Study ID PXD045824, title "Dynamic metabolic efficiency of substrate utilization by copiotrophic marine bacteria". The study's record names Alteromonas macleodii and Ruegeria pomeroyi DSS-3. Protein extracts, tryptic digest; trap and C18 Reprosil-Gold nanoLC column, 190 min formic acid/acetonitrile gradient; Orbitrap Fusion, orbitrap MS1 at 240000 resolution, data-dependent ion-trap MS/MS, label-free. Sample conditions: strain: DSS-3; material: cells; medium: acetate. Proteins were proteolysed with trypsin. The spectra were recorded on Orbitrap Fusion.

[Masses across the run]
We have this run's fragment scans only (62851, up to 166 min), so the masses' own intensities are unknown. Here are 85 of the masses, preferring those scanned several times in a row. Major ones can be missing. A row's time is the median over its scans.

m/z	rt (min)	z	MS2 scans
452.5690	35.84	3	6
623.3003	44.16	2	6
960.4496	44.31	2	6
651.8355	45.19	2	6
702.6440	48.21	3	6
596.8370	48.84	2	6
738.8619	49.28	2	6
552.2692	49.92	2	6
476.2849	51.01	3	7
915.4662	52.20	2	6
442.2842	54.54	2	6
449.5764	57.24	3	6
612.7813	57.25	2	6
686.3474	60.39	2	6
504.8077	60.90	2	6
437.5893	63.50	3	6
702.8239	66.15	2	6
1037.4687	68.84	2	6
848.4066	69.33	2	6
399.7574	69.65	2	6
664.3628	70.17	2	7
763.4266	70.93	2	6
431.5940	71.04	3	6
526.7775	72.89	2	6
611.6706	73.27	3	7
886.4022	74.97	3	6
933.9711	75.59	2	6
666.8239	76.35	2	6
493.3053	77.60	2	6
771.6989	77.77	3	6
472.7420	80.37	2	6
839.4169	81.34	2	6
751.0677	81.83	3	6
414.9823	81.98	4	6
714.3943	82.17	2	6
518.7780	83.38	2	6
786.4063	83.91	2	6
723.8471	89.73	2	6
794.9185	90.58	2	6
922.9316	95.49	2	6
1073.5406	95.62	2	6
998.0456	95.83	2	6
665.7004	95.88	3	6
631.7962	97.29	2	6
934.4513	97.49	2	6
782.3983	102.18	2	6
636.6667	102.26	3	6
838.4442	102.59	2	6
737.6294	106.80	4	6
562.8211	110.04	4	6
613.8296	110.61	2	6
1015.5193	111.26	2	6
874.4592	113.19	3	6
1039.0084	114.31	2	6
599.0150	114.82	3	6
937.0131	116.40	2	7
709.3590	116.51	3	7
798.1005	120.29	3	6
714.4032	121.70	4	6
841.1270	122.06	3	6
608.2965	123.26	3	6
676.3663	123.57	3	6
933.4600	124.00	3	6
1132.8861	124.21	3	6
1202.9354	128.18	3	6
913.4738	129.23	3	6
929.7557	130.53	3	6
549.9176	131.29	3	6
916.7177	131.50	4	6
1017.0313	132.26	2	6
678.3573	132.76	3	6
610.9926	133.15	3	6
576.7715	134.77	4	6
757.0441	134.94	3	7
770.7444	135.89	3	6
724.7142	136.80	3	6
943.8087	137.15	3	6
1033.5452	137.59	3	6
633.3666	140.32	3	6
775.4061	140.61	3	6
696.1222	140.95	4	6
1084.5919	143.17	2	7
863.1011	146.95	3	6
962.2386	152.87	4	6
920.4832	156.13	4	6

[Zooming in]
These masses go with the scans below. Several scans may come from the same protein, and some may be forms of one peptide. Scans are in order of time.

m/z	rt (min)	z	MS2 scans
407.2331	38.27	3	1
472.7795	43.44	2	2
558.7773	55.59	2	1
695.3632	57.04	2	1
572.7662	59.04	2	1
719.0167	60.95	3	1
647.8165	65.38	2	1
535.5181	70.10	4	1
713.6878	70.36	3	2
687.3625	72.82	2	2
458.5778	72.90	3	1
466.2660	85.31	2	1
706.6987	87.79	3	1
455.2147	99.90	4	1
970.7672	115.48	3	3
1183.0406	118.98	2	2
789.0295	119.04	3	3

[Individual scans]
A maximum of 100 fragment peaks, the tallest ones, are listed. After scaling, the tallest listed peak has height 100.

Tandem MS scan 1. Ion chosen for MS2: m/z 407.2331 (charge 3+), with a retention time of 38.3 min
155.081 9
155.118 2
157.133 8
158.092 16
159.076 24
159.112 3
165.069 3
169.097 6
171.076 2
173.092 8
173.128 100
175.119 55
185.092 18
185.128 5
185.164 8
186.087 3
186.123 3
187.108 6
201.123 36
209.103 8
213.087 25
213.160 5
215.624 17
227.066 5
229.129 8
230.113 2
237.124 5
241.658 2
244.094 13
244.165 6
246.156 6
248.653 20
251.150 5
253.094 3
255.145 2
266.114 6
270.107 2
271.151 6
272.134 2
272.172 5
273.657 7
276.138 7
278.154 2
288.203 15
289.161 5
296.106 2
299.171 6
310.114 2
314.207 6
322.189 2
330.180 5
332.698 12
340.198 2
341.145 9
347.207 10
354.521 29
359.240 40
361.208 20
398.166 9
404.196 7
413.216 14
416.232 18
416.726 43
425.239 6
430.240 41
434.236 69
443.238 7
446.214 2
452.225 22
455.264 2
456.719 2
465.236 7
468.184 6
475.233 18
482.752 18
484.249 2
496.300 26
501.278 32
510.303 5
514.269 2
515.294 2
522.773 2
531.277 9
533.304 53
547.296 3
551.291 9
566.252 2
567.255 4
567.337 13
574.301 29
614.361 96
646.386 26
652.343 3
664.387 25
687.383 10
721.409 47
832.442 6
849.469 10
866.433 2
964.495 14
Identified fragments: y1-17 158.092; y1 175.119; y2-17 229.129; y2 246.156; b2 276.138; QAV internal 299.171; y3-17 330.180; b3-64 340.198; y3 347.207; b3 404.196; y4 434.236; b4 475.233; b5-64 510.303; y5-18 515.294; y5 533.304; b5 574.301; y6 646.386; b6 687.383
Candidates, best first:
1. M(+15.99)KQAVIVSTAR (prob. 0.99)
Protein: acetyl-CoA C-acyltransferase (SPO0773, Q5LVC9)
Looks chimeric with: GTPDQGPAHALR, charge 3, m/z 407.21; its peaks: b2 159.076; y2 288.203; y3 359.240; y4 496.300; y5 567.337; y6 664.387; y7 721.409; y8 849.469; y9 964.495

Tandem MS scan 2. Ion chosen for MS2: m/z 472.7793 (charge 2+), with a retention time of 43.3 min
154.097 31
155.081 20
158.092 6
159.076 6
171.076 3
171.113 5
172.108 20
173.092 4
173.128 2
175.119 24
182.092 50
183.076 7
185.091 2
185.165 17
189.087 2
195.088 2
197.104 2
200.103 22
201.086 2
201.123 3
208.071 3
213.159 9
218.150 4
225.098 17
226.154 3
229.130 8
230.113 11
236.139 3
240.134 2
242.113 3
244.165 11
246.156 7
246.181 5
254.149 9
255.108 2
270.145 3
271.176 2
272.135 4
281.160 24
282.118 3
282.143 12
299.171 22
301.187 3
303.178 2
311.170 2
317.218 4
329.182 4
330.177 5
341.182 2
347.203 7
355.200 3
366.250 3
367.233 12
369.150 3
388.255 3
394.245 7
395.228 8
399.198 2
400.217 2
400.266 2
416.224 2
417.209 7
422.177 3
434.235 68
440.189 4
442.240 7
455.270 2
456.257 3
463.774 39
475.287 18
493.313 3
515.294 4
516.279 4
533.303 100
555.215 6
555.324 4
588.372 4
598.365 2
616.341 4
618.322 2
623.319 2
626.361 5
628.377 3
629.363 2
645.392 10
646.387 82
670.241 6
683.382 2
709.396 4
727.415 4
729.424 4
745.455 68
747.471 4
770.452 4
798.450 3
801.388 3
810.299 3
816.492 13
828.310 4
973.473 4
Compared with scan 1, this peptide measures about 275.13 Da lighter. Shared peaks include that scan's y1, y2, y3, y4, y5 and y6. Moved by the same mass: scan 1's b4 to 200.103 (b2 here), b5 to 299.171 (b3 here).
Identified fragments: TA-18 internal 155.081; y1-17 158.092; ST-18 internal 171.076; AV internal 171.113; a2 172.108; TA internal 173.092; y1 175.119; b2-18 182.092; b2-17 183.076; VI-28 internal 185.165; ST internal 189.087; b2 200.103; VI internal 213.159; y2-17 229.130; y2 246.156; a3 271.176; b3-18 281.160; b3-17 282.143; b3 299.171; y3-17 330.177; y3 347.203; b4-18 394.245; b4-17 395.228; y4-18 416.224; y4-17 417.209; y4 434.235; p-18^2 463.774; b5-18 493.313; y5-18 515.294; y5-17 516.279; y5 533.303; y6-18 628.377; y6-17 629.363; y6 646.387; y7 745.455; y8 816.492
Candidates, best first:
1. QAVIVSTAR (prob. 0.99)
Protein: acetyl-CoA C-acyltransferase (SPO0773, Q5LVC9)
Looks chimeric with: SHGSADDTGISAAVK, charge 3, m/z 472.56; its peaks: b2 225.098; y2 246.181; b3 282.118; y3 317.218; b4 369.150; y4 388.255; b5 440.189; y5 475.287; b6 555.215; y6 588.372; y7 645.392; b7 670.241; b9 828.310

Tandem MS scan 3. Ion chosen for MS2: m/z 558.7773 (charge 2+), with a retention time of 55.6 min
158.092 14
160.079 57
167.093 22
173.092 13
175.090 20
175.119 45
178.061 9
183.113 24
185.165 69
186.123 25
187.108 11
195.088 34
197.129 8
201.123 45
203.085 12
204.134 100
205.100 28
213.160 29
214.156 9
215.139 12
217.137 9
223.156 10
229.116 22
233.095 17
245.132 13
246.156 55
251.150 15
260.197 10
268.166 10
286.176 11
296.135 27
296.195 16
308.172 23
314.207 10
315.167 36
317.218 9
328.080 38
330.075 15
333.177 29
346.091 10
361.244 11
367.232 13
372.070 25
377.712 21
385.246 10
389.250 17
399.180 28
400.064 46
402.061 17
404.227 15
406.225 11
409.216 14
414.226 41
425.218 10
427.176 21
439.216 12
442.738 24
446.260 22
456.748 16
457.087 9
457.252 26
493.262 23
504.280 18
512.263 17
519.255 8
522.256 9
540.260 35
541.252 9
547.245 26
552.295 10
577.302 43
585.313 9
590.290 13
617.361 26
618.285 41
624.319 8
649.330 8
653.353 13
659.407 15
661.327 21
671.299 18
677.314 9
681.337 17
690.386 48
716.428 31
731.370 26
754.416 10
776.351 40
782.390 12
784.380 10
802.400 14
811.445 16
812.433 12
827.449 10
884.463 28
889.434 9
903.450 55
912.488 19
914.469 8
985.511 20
Identified fragments: y2-18 186.123; y2-17 187.108; y2 204.134; a2 205.100; b2 233.095; TGH internal 296.135; GHL internal 308.172; y3-18 315.167; y3 333.177; a4 399.180; TGHL internal 409.216; y7^2 414.226; b4 427.176; y8^2 442.738; y4 446.260; y9^2 493.262; a5 512.263; b5 540.260; y5 577.302; b6 671.299; y6 690.386; b7 784.380; y7 827.449; y8 884.463; y9 985.511
Candidates, best first:
1. MTGHLMLEGK (prob. 0.90)
Protein: acetyl-CoA C-acyltransferase (SPO0773, Q5LVC9)
Looks chimeric with: VITAIAGEDAR, charge 2, m/z 558.31; its peaks: y1 175.119; b2 213.160; y2 246.156; b3 314.207; b4 385.246; y5 547.245; y6 618.285; y7 731.370; y8 802.400; y9 903.450

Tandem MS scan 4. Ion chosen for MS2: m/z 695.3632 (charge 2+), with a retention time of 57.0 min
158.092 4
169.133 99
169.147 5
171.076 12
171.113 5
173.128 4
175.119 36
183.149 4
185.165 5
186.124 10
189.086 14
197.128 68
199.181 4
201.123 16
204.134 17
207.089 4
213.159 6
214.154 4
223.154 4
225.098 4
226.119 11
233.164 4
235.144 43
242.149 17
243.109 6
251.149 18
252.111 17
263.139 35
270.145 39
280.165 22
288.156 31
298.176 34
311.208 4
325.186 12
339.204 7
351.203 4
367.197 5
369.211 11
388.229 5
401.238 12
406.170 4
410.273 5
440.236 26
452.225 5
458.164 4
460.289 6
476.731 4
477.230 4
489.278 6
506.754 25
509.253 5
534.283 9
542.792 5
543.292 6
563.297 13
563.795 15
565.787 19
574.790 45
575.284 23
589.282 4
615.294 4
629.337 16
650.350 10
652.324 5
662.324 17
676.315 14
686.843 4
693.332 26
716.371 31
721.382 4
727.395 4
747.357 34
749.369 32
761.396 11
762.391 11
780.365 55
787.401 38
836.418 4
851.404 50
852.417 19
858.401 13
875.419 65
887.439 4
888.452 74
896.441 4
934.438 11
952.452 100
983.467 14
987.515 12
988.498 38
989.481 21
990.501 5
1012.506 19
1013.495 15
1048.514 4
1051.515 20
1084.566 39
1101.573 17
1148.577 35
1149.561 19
Identified fragments: y1-17 158.092; y1 175.119; a3 214.154; b3 242.149; PVT-18 internal 280.165; PVT internal 298.176; a4 311.208; b4 339.204; PVTA internal 369.211; y3 388.229; y9^2 476.731; y9^2 isotope 477.230; y4 489.278; y11-64^2 542.792; y11-64^2 isotope 543.292; y11-18^2 565.787; y11^2 574.790; y6-64 629.337; y6-17 676.315; p-17^2 686.843; y6 693.332; y7-64 716.371; y7 780.365; y8-64 787.401; y8 851.404; y9-64 888.452; y9-18 934.438; y9 952.452; y10-64 987.515; y10 1051.515; b12 1101.573; y11 1148.577
Candidates, best first:
1. AGLPVTASGM(+15.99)TVNR (prob. 0.99)
Protein: acetyl-CoA C-acyltransferase (SPO0773, Q5LVC9)

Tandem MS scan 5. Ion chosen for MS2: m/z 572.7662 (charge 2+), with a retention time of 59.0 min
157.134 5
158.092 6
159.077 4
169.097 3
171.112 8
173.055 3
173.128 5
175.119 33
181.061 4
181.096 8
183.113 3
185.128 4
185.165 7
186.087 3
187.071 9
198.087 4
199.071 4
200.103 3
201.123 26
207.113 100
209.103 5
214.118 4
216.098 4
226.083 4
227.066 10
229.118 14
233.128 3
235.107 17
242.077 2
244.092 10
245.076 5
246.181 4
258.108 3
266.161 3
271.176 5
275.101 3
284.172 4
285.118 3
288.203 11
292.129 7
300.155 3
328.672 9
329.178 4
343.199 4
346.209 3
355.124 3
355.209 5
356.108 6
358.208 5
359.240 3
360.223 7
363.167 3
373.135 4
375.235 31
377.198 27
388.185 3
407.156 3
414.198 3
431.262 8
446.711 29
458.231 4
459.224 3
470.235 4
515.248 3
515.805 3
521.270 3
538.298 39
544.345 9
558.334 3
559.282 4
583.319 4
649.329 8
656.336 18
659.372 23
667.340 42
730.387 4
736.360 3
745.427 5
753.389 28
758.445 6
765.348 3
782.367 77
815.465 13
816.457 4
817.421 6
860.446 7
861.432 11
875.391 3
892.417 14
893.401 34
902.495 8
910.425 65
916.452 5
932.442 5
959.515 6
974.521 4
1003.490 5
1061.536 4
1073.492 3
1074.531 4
Identified fragments: y1-17 158.092; SL-28 internal 173.128; y1 175.119; SL-18 internal 183.113; SL internal 201.123; a2 207.113; QD-28 internal 216.098; DE-18 internal 227.066; b2 235.107; QD internal 244.092; DE internal 245.076; y2-17 271.176; y2 288.203; YQ internal 292.129; QDE-18 internal 355.124; y3-17 358.208; b3 363.167; QDE internal 373.135; y3 375.235; YQD internal 407.156; y7-18^2 446.711; y4-17 521.270; y4 538.298; y5-18 649.329; y5 667.340; y6 782.367; y7-18 892.417; y7-17 893.401; y7 910.425; y8 1073.492
Candidates, best first:
1. AYQDEYSLR (prob. 0.99)
Protein: acetyl-CoA C-acyltransferase (SPO0773, Q5LVC9)

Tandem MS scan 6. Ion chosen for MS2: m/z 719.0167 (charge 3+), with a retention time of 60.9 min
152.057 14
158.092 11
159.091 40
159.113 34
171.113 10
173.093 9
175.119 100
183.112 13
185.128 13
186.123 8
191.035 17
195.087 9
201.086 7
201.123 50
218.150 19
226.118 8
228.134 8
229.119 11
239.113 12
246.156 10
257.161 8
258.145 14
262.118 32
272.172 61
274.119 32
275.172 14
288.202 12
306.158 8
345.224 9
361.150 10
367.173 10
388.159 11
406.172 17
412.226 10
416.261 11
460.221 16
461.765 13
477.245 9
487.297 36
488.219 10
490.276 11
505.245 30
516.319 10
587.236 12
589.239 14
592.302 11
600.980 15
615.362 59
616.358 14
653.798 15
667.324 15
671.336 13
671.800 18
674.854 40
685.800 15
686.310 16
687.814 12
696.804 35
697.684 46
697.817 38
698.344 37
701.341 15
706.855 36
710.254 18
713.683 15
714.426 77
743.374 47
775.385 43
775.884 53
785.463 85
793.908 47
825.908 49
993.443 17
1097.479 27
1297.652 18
Identified fragments: y1-17 158.092; AV internal 171.113; AT internal 173.093; y1 175.119; VT-18 internal 183.112; HG internal 195.087; VT internal 201.123; VQ internal 228.134; TH internal 239.113; y2 246.156; FN internal 262.118; b3-18 274.119; y3 345.224; THGA internal 367.173; b4-18 388.159; b4 406.172; y4 416.261; y9^2 461.765; a5 477.245; y5 487.297; b5-17 488.219; y10^2 490.276; b5 505.245; y12^2 592.302; y6 615.362; y15-64^2 674.854; b14^2 685.800; p-64^3 697.684; y15-17^2 698.344; y15^2 706.855; y7 714.426; y16^2 775.385; y16^2 isotope 775.884; y8 785.463; y17-64^2 793.908; y17^2 825.908
Candidates, best first:
1. GSFNVTHGATM(+15.99)GGHAVQAAVAR (prob. 0.99)
Protein: acetyl-CoA C-acyltransferase (SPO0773, Q5LVC9)

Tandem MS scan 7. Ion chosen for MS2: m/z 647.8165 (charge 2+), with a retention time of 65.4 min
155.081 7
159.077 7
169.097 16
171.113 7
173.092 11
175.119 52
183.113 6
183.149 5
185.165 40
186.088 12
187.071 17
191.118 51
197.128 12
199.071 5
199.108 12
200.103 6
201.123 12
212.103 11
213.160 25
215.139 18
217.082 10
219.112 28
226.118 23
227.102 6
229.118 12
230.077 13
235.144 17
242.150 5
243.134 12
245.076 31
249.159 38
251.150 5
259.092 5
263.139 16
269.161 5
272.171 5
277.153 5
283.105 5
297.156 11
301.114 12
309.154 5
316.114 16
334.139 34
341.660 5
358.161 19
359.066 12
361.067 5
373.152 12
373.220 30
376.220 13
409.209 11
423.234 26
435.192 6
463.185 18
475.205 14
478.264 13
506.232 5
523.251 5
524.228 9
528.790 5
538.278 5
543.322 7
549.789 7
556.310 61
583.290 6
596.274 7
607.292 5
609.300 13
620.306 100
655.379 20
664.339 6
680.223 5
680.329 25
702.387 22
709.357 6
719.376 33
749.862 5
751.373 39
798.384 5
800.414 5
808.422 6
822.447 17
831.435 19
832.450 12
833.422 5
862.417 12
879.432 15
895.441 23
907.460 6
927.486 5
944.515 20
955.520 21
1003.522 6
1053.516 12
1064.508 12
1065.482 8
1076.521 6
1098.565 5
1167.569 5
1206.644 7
Identified fragments: a2 191.118; b2 219.112; ADE internal 316.114; b3 334.139; DEI internal 358.161; PM(+15.99)Q internal 373.152; y3 376.220; b4 463.185; y4-17 506.232; y4 523.251; y5-64 556.310; y5 620.306; y6-64 655.379; y6 719.376; y7 832.450; y9 1076.521
Candidates, best first:
1. FADEIVPM(+15.99)QTK (prob. 0.90)
Protein: acetyl-CoA C-acyltransferase (SPO0773, Q5LVC9)
Looks chimeric with: LYPAGATTNSASGVKDFDK, charge 3, m/z 647.99; its peaks: b2 277.153; y3 409.209; y7 808.422; y10 1053.516; y11 1167.569

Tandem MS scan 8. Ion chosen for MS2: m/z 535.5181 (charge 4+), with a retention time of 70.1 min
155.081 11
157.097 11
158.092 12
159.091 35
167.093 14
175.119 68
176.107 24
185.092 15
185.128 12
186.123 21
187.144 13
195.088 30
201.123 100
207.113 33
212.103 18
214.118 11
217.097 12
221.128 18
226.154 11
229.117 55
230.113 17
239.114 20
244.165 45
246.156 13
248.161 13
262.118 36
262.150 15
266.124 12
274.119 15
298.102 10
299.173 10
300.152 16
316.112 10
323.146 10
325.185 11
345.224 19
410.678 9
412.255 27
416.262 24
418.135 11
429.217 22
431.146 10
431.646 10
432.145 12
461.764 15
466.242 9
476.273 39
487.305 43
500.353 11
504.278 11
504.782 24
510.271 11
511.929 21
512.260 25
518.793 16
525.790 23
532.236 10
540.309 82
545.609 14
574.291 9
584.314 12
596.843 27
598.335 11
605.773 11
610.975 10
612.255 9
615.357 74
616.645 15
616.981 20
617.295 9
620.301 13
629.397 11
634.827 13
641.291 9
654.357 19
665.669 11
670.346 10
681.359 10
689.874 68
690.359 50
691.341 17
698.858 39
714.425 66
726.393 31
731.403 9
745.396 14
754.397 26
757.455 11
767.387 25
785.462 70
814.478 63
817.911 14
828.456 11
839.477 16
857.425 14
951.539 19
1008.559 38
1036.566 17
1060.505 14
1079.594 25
Against scan 6, this peptide measures about 15.98 Da lighter. The peaks in common include that scan's y1, y2, y3, y4, y6, y7, y8 and y9^2. Shifted by that mass, divided by the ion's charge: that scan's y15^2 to 698.858, y16^2 to 767.387, y17^2 to 817.911.
Identified fragments: y1-17 158.092; y1 175.119; GAT-18 internal 212.103; GAT internal 230.113; y2 246.156; HGA internal 266.124; b3-18 274.119; AVQ internal 299.173; GGHA internal 323.146; y3 345.224; y4 416.262; y9^2 461.764; y15^3 466.242; y11-17^2 510.271; y16^3 511.929; y16^3 isotope 512.260; y17^3 545.609; y6-17 598.335; y6 615.357; y19^3 616.645; y19^3 isotope 616.981; y13^2 634.827; y20^3 665.669; y14^2 670.346; y15^2 698.858; y7 714.425; y16^2 767.387; y8 785.462; y17^2 817.911; y11 1036.566
Candidates, best first:
1. GSFNVTHGATMGGHAVQAAVAR (prob. 0.99)
Protein: acetyl-CoA C-acyltransferase (SPO0773, Q5LVC9)
Looks chimeric with: VEADIAGHGQEVLIR, charge 3, m/z 536.29; its peaks: b2 229.117; b3 300.152; y4 500.353; y5 629.397; y6 757.455; y7 814.478; y8 951.539; y9 1008.559; y10 1079.594

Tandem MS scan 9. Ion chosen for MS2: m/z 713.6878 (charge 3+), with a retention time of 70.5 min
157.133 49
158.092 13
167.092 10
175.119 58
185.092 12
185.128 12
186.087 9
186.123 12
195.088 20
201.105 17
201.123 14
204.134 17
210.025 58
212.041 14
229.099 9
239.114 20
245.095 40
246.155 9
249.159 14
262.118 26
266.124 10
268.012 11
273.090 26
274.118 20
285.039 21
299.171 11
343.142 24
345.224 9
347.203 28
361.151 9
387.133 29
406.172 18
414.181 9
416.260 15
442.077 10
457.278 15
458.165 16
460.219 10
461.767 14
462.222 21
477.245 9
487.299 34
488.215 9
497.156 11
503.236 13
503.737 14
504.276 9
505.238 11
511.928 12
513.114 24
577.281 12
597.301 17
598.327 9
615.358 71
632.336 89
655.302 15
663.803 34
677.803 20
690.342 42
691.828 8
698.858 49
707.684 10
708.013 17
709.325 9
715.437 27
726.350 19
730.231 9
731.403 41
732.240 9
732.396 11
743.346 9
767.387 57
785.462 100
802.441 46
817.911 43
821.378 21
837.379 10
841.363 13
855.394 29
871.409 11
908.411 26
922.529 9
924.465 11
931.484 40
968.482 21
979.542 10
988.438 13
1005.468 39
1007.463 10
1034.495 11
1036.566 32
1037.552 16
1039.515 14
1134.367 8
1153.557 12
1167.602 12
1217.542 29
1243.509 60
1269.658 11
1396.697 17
The same neutral mass as scan 8, at another charge and at about the same time. The peaks in common include scan 8's y4, y6, y8, y9^2, y11, y15^2, y16^2 and y17^2.
Identified fragments: y1-17 158.092; y1 175.119; y2 246.155; HGA internal 266.124; b3-18 274.118; AVQ internal 299.171; y3 345.224; GATM internal 361.151; b4 406.172; y4 416.260; y9^2 461.767; a5 477.245; y5 487.299; b5-17 488.215; b5 505.238; y6-17 598.327; y6 615.358; b14^2 677.803; y15-17^2 690.342; y15^2 698.858; p-18^3 707.684; p-17^3 708.013; b7 743.346; y16^2 767.387; y8 785.462; y17^2 817.911; b9 871.409; y9 922.529; y19^2 924.465; y10 979.542; y11 1036.566; y12 1167.602; b13 1217.542; y15 1396.697
Candidates, best first:
1. GSFNVTHGATMGGHAVQAAVAR (prob. 0.99)
Protein: acetyl-CoA C-acyltransferase (SPO0773, Q5LVC9)

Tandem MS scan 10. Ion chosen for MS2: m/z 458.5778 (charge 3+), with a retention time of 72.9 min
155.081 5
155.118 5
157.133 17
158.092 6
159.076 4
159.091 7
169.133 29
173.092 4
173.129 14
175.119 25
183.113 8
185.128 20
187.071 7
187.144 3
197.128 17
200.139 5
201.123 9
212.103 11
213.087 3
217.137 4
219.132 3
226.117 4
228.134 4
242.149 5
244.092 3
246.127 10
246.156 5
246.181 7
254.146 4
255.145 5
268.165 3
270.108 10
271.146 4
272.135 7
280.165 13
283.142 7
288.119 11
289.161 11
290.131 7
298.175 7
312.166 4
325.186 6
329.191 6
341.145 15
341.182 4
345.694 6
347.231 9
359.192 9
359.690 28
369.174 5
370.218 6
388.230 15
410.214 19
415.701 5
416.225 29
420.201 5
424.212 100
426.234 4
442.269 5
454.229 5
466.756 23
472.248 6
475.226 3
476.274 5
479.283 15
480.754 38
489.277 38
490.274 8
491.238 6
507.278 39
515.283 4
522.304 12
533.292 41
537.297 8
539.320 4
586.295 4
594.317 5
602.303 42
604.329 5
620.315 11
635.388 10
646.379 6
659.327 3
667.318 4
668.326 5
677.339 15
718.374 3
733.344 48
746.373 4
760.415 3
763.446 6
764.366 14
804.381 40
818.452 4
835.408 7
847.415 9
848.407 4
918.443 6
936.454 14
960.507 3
Against scan 4, the neutral mass is about 16.00 Da lighter. The peaks in common include that scan's b3, y1, y3 and y4. Moved by the same mass: scan 4's y6 to 677.339, y7 to 764.366, y8 to 835.408, y9 to 936.454.
Identified fragments: y1-17 158.092; y1 175.119; b3 242.149; GLP internal 268.165; y2-17 272.135; PVT-18 internal 280.165; y2 289.161; PVT internal 298.175; VTAS internal 359.192; y3-18 370.218; y3 388.230; y4-17 472.248; y4 489.277; b6 539.320; y5-18 602.303; y5 620.315; y6-18 659.327; y6 677.339; y7 764.366; y8 835.408; y9-18 918.443; y9 936.454
Candidates, best first:
1. AGLPVTASGMTVNR (prob. 0.99)
Protein: acetyl-CoA C-acyltransferase (SPO0773, Q5LVC9)
Looks chimeric with: GPQIFLSR, charge 2, m/z 459.26; its peaks: b2 155.081; b3 283.142; y4 522.304; y5 635.388; y6 763.446

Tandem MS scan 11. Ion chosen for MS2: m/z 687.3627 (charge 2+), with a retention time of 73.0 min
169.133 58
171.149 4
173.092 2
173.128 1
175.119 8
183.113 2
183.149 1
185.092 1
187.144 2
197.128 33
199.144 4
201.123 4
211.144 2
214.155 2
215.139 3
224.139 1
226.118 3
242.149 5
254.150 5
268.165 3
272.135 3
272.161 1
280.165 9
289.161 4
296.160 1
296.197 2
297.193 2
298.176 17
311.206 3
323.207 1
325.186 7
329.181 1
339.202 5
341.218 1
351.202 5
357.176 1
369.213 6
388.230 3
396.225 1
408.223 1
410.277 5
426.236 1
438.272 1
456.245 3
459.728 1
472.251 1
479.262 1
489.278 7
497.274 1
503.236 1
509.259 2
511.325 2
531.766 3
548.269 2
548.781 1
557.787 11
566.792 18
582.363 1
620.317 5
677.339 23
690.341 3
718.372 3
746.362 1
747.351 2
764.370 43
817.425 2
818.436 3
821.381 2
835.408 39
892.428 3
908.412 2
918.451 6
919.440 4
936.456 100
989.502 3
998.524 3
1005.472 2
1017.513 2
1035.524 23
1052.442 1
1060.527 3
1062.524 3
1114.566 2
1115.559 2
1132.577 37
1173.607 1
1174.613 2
Same neutral mass as scan 10, in a different charge state and at about the same time. The peaks in common include that scan's y2, y3, y4, y5, y6, y7, y8 and y9.
Identified fragments: PV-28 internal 169.133; TA internal 173.092; VT-28 internal 173.128; y1 175.119; VT-18 internal 183.113; LP-28 internal 183.149; PV internal 197.128; VT internal 201.123; LP internal 211.144; a3 214.155; b3-18 224.139; b3 242.149; VTA-18 internal 254.150; GLP internal 268.165; y2-17 272.135; VTA internal 272.161; PVT-18 internal 280.165; y2 289.161; PVT internal 298.176; a4 311.206; b4 339.202; PVTA internal 369.213; y3 388.230; a5 410.277; b5 438.272; PVTAS internal 456.245; y9-18^2 459.728; y4-17 472.251; y4 489.278; y10-18^2 509.259; y11-18^2 557.787; y11^2 566.792; y5 620.317; y6 677.339; y7-18 746.362; y7-17 747.351; y7 764.370; y8 835.408; y9-18 918.451; y9 936.456; y10-18 1017.513; y10 1035.524; y11-18 1114.566; y11-17 1115.559; y11 1132.577
Candidates, best first:
1. AGLPVTASGMTVNR (prob. 0.99)
Protein: acetyl-CoA C-acyltransferase (SPO0773, Q5LVC9)

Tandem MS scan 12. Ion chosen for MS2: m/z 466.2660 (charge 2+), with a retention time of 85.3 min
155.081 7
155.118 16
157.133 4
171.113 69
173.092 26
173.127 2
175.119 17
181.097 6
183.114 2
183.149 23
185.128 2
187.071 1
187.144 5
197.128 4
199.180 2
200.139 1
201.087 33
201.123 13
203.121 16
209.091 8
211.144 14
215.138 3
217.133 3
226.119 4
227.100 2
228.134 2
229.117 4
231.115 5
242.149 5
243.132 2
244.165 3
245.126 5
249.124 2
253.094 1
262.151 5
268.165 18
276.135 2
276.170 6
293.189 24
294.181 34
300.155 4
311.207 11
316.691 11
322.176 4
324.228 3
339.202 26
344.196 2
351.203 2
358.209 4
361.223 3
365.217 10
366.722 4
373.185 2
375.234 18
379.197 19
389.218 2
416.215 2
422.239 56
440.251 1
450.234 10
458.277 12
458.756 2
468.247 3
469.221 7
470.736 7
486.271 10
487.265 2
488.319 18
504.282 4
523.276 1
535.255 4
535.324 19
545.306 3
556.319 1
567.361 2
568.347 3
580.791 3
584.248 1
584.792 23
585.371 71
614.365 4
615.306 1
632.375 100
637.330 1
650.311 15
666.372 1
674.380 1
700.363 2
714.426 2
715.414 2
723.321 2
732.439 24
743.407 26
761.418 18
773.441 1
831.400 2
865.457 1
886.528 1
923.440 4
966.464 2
Identified fragments: b2 171.113; LGA internal 242.149; y5^2 268.165; GAF internal 276.135; y2-18 276.170; y2 294.181; b3 300.155; y6^2 316.691; PLGA internal 339.202; y3 365.217; b4-18 379.197; LGAF internal 389.218; y4 422.239; PLGAF internal 486.271; y5 535.324; y6 632.375; y7-18 743.407; y7 761.418
Candidates, best first:
1. GLEPLGAFK (prob. 0.99)
Protein: acetyl-CoA C-acyltransferase (SPO0773, Q5LVC9)

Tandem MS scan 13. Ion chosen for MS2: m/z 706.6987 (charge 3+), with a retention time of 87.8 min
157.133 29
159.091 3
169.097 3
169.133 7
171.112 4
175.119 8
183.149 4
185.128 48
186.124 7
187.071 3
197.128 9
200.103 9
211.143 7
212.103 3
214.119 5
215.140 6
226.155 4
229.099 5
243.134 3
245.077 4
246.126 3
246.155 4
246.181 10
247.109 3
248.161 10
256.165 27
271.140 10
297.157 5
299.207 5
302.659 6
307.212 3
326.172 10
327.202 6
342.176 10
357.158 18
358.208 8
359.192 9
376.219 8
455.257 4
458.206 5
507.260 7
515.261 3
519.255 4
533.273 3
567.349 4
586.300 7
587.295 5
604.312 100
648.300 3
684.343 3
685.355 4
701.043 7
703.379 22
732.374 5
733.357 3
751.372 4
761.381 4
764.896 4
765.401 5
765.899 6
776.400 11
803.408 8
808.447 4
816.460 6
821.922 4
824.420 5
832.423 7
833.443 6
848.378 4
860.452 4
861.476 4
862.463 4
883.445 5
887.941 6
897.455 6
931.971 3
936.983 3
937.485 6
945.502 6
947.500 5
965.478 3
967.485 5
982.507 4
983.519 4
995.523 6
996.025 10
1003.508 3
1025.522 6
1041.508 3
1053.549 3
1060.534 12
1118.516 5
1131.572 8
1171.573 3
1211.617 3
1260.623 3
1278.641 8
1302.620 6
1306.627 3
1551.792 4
Identified fragments: a2 157.133; VP-28 internal 169.133; b2 185.128; GK internal 186.124; EG internal 187.071; VP internal 197.128; AQ internal 200.103; AAA internal 214.119; EI-28 internal 215.140; PM internal 229.099; EI internal 243.134; DE internal 245.077; y2 248.161; b3 256.165; AAQ internal 271.140; a4 299.207; y5^2 302.659; b4 327.202; AAAQ internal 342.176; PMQ internal 357.158; y3-18 358.208; y3-17 359.192; y3 376.219; b5 455.257; PMQT internal 458.206; y4 507.260; y5-18 586.300; b12^2 587.295; y5 604.312; y6 703.379; y13^2 732.374; y7 816.460; y15^2 832.423; y16-17^2 887.941; y17^2 931.971; y8 945.502; y18^2 967.485; y9 1060.534; y10 1131.572; y11-18 1260.623; y11 1278.641; b13 1302.620
Candidates, best first:
1. IAAAQAEGKFADEIVPMQTK (prob. 0.99)
Protein: acetyl-CoA C-acyltransferase (SPO0773, Q5LVC9)

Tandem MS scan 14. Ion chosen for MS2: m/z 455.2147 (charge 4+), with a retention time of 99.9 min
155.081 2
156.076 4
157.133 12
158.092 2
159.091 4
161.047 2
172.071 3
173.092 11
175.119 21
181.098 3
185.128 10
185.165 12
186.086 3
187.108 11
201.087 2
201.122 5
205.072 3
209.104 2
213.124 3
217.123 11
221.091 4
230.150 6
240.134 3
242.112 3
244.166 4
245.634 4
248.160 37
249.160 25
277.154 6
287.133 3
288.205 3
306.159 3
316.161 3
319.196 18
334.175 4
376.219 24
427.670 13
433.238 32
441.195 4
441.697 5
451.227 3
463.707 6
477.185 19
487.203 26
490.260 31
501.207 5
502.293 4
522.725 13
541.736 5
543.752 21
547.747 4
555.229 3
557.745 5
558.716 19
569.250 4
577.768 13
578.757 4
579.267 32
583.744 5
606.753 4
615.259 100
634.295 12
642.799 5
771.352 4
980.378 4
Identified fragments: y1-17 158.092; y1 175.119; y4^2 245.634; y4 490.260; b10-18^2 541.736; b11-17^2 606.753; b11^2 615.259; y11-17^2 642.799
Candidates, best first:
1. DKESGEVSMHEVTVDR (prob. 0.60)
Protein: acetyl-CoA C-acyltransferase (SPO0773, Q5LVC9), if the peptide is right

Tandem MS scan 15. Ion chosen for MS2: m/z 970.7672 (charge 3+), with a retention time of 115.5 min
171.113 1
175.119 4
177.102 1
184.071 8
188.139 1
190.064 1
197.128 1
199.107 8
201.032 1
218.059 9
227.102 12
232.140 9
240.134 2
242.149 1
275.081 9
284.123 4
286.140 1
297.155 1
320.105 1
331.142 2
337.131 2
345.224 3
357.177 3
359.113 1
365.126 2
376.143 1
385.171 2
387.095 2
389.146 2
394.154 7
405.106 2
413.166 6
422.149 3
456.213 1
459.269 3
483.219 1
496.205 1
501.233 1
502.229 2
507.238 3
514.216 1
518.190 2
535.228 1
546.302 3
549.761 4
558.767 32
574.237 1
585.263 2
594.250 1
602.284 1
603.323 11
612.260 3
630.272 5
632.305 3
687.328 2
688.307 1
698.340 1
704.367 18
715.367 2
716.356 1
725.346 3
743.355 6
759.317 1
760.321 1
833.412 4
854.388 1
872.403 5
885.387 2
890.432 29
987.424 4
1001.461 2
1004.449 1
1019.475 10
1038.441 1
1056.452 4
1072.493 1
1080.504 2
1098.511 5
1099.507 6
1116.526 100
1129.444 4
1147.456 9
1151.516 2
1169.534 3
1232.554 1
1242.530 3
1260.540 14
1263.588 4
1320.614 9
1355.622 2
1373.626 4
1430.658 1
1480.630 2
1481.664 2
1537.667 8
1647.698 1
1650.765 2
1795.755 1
Identified fragments: GL internal 171.113; y1 175.119; GC(+57.02)-28 internal 190.064; PE-28 internal 199.107; GC(+57.02) internal 218.059; PE internal 227.102; y2 232.140; b3 242.149; GC(+57.02)G internal 275.081; PEG internal 284.123; GLD internal 286.140; IGC(+57.02) internal 331.142; y3 345.224; b4 357.177; C(+57.02)GF internal 365.126; EDC(+57.02)-18 internal 387.095; DC(+57.02)I internal 389.146; EDC(+57.02) internal 405.106; PEGE internal 413.166; GC(+57.02)GF internal 422.149; y4 459.269; b6-18 483.219; b6 501.233; DC(+57.02)II internal 502.229; PEGET internal 514.216; IEDC(+57.02) internal 518.190; y5 546.302; y11-18^2 549.761; y11^2 558.767; y6 603.323; b7-18 612.260; b7 630.272; y12^2 632.305; y7 704.367; b8-18 725.346; b8 743.355; y8 833.412; b9-18 854.388; b9 872.403; y9 890.432; b10 987.424; y10-18 1001.461; y10 1019.475; y11-18 1098.511; y11-17 1099.507; y11 1116.526; b11-18 1129.444; b11 1147.456; b12-18 1242.530; b12 1260.540; y12 1263.588; y13 1320.614; b13-18 1355.622; b13 1373.626; b14 1430.658; y15 1537.667; b16 1647.698; y16 1650.765
Candidates, best first:
1. AGLDGSEIEDC(+57.02)IIGC(+57.02)GFPEGETGSNIGR (prob. 0.99)
Protein: acetyl-CoA C-acyltransferase (SPO0773, Q5LVC9)

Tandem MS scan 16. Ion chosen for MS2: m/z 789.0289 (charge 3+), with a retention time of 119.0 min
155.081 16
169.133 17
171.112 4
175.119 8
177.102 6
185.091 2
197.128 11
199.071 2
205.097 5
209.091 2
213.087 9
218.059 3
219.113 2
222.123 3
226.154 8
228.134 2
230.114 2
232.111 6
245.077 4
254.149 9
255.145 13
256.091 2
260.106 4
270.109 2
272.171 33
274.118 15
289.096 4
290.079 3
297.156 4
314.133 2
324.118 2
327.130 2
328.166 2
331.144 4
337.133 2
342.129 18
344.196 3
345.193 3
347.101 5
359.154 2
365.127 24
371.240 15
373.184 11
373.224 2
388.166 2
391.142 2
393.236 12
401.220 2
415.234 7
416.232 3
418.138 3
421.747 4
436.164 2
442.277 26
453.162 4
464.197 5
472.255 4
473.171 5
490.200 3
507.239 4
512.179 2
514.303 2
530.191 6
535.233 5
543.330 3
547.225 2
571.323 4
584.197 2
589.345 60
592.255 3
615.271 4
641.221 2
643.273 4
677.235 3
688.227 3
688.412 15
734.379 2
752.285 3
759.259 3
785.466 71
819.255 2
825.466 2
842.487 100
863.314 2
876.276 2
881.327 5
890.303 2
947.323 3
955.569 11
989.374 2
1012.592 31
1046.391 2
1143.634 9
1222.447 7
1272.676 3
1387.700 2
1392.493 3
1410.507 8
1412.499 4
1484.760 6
Identified fragments: GP internal 155.081; PV-28 internal 169.133; VA internal 171.112; y1 175.119; a2 177.102; PD-28 internal 185.091; PV internal 197.128; b2 205.097; PD internal 213.087; GC(+57.02) internal 218.059; FA internal 219.113; VAG internal 228.134; C(+57.02)V-28 internal 232.111; DE internal 245.077; GPV internal 254.149; y2-17 255.145; C(+57.02)V internal 260.106; y2 272.171; AGC(+57.02) internal 289.096; C(+57.02)E internal 290.079; EPD-18 internal 324.118; C(+57.02)VA internal 331.144; a3 337.133; EPD internal 342.129; PVF internal 344.196; GC(+57.02)E internal 347.101; b3 365.127; y3 371.240; C(+57.02)VAG internal 388.166; y7^2 393.236; GPVF internal 401.220; PVFA internal 415.234; AGC(+57.02)E internal 418.138; y8^2 421.747; y4 442.277; b4 464.197; PDEM internal 473.171; a5 507.239; PVFAV internal 514.303; PDEMG internal 530.191; b5 535.233; y5 589.345; b6 592.255; PDEMGI internal 643.273; y6 688.412; b7 752.285; y7 785.466; y8-17 825.466; y8 842.487; b8-18 863.314; b8 881.327; y9 955.569; y10 1012.592; y11 1143.634; b11 1222.447; y12 1272.676; y13 1387.700; b13-18 1392.493; b13 1410.507; y14 1484.760
Candidates, best first:
1. GFC(+57.02)VAGC(+57.02)EPDEMGIGPVFAVPR (prob. 0.99)
Protein: acetyl-CoA C-acyltransferase (SPO0773, Q5LVC9)

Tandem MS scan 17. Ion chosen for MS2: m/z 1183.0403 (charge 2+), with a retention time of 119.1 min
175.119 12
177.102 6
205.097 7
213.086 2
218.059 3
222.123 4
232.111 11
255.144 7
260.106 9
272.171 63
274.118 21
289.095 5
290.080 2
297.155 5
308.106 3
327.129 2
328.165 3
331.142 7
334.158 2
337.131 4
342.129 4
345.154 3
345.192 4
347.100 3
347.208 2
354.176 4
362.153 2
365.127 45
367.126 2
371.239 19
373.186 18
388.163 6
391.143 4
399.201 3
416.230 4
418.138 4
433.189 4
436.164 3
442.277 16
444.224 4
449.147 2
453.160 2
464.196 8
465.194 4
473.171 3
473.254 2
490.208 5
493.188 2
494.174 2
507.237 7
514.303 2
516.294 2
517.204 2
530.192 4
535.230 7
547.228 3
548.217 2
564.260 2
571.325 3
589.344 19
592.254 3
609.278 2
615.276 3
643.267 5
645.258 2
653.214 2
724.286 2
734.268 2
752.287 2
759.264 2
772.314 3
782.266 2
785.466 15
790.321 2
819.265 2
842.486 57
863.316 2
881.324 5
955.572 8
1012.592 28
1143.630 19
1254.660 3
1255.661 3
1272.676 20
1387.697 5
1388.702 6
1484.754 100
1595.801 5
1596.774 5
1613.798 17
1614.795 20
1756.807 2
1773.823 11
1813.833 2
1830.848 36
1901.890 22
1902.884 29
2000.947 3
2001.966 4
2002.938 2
The same neutral mass as scan 16, in a different charge state and at about the same time. Shared peaks include scan 16's y7, y8, y9, y10, y11, y12, y13 and y14.
Identified fragments: y1 175.119; a2 177.102; b2 205.097; PD internal 213.086; GC(+57.02) internal 218.059; C(+57.02)V-28 internal 232.111; y2-17 255.144; C(+57.02)V internal 260.106; y2 272.171; AGC(+57.02) internal 289.095; C(+57.02)E internal 290.080; FC(+57.02) internal 308.106; C(+57.02)VA internal 331.142; a3 337.131; EPD internal 342.129; GC(+57.02)E internal 347.100; b3 365.127; y3 371.239; C(+57.02)VAG internal 388.163; AGC(+57.02)E internal 418.138; y4 442.277; b4 464.196; PDEM internal 473.171; a5 507.237; PVFAV internal 514.303; PDEMG internal 530.192; b5 535.230; a6 564.260; y5 589.344; b6 592.254; a7 724.286; b7-18 734.268; b7 752.287; y7 785.466; y8 842.486; b8-18 863.316; b8 881.324; y9 955.572; y10 1012.592; y11 1143.630; y12-18 1254.660; y12-18 isotope 1255.661; y12 1272.676; y13 1387.697; y13 isotope 1388.702; y14 1484.754; y15-18 1595.801; y15-17 1596.774; y15 1613.798; y15 isotope 1614.795; y16-17 1756.807; y16 1773.823; y17-17 1813.833; y17 1830.848; y18 1901.890; y18 isotope 1902.884; y19 2000.947; y19 isotope 2001.966
Candidates, best first:
1. GFC(+57.02)VAGC(+57.02)EPDEMGIGPVFAVPR (prob. 0.99)
Protein: acetyl-CoA C-acyltransferase (SPO0773, Q5LVC9)

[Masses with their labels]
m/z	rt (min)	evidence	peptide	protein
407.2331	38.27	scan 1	M(+15.99)KQAVIVSTAR	acetyl-CoA C-acyltransferase (Q5LVC9)
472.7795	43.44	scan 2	QAVIVSTAR	acetyl-CoA C-acyltransferase (Q5LVC9)
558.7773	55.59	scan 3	MTGHLMLEGK	acetyl-CoA C-acyltransferase (Q5LVC9)
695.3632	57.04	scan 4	AGLPVTASGM(+15.99)TVNR	acetyl-CoA C-acyltransferase (Q5LVC9)
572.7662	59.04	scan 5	AYQDEYSLR	acetyl-CoA C-acyltransferase (Q5LVC9)
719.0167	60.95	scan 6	GSFNVTHGATM(+15.99)GGHAVQAAVAR	acetyl-CoA C-acyltransferase (Q5LVC9)
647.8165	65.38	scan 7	FADEIVPM(+15.99)QTK	acetyl-CoA C-acyltransferase (Q5LVC9)
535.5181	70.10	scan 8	GSFNVTHGATMGGHAVQAAVAR	acetyl-CoA C-acyltransferase (Q5LVC9)
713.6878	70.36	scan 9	GSFNVTHGATMGGHAVQAAVAR	acetyl-CoA C-acyltransferase (Q5LVC9)
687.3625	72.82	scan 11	AGLPVTASGMTVNR	acetyl-CoA C-acyltransferase (Q5LVC9)
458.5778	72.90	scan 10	AGLPVTASGMTVNR	acetyl-CoA C-acyltransferase (Q5LVC9)
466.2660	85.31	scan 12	GLEPLGAFK	acetyl-CoA C-acyltransferase (Q5LVC9)
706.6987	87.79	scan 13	IAAAQAEGKFADEIVPMQTK	acetyl-CoA C-acyltransferase (Q5LVC9)
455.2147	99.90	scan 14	DKESGEVSMHEVTVDR (uncertain)	acetyl-CoA C-acyltransferase (Q5LVC9), if the peptide is right
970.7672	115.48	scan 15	AGLDGSEIEDC(+57.02)IIGC(+57.02)GFPEGETGSNIGR	acetyl-CoA C-acyltransferase (Q5LVC9)
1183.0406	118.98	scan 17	GFC(+57.02)VAGC(+57.02)EPDEMGIGPVFAVPR	acetyl-CoA C-acyltransferase (Q5LVC9)
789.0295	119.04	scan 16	GFC(+57.02)VAGC(+57.02)EPDEMGIGPVFAVPR	acetyl-CoA C-acyltransferase (Q5LVC9)

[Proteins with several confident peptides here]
- Scans 1, 2, 3, 4, 5, 6, 7, 8, 9, 10, 11, 12, 13, 15, 16 and 17: 11 peptides of acetyl-CoA C-acyltransferase (SPO0773, Q5LVC9). These scans cover residues 1-11, 20-69, 75-88, 162-170, 175-194, 267-297 and 356-365 of its 391 residues. Scan 14 may belong here too.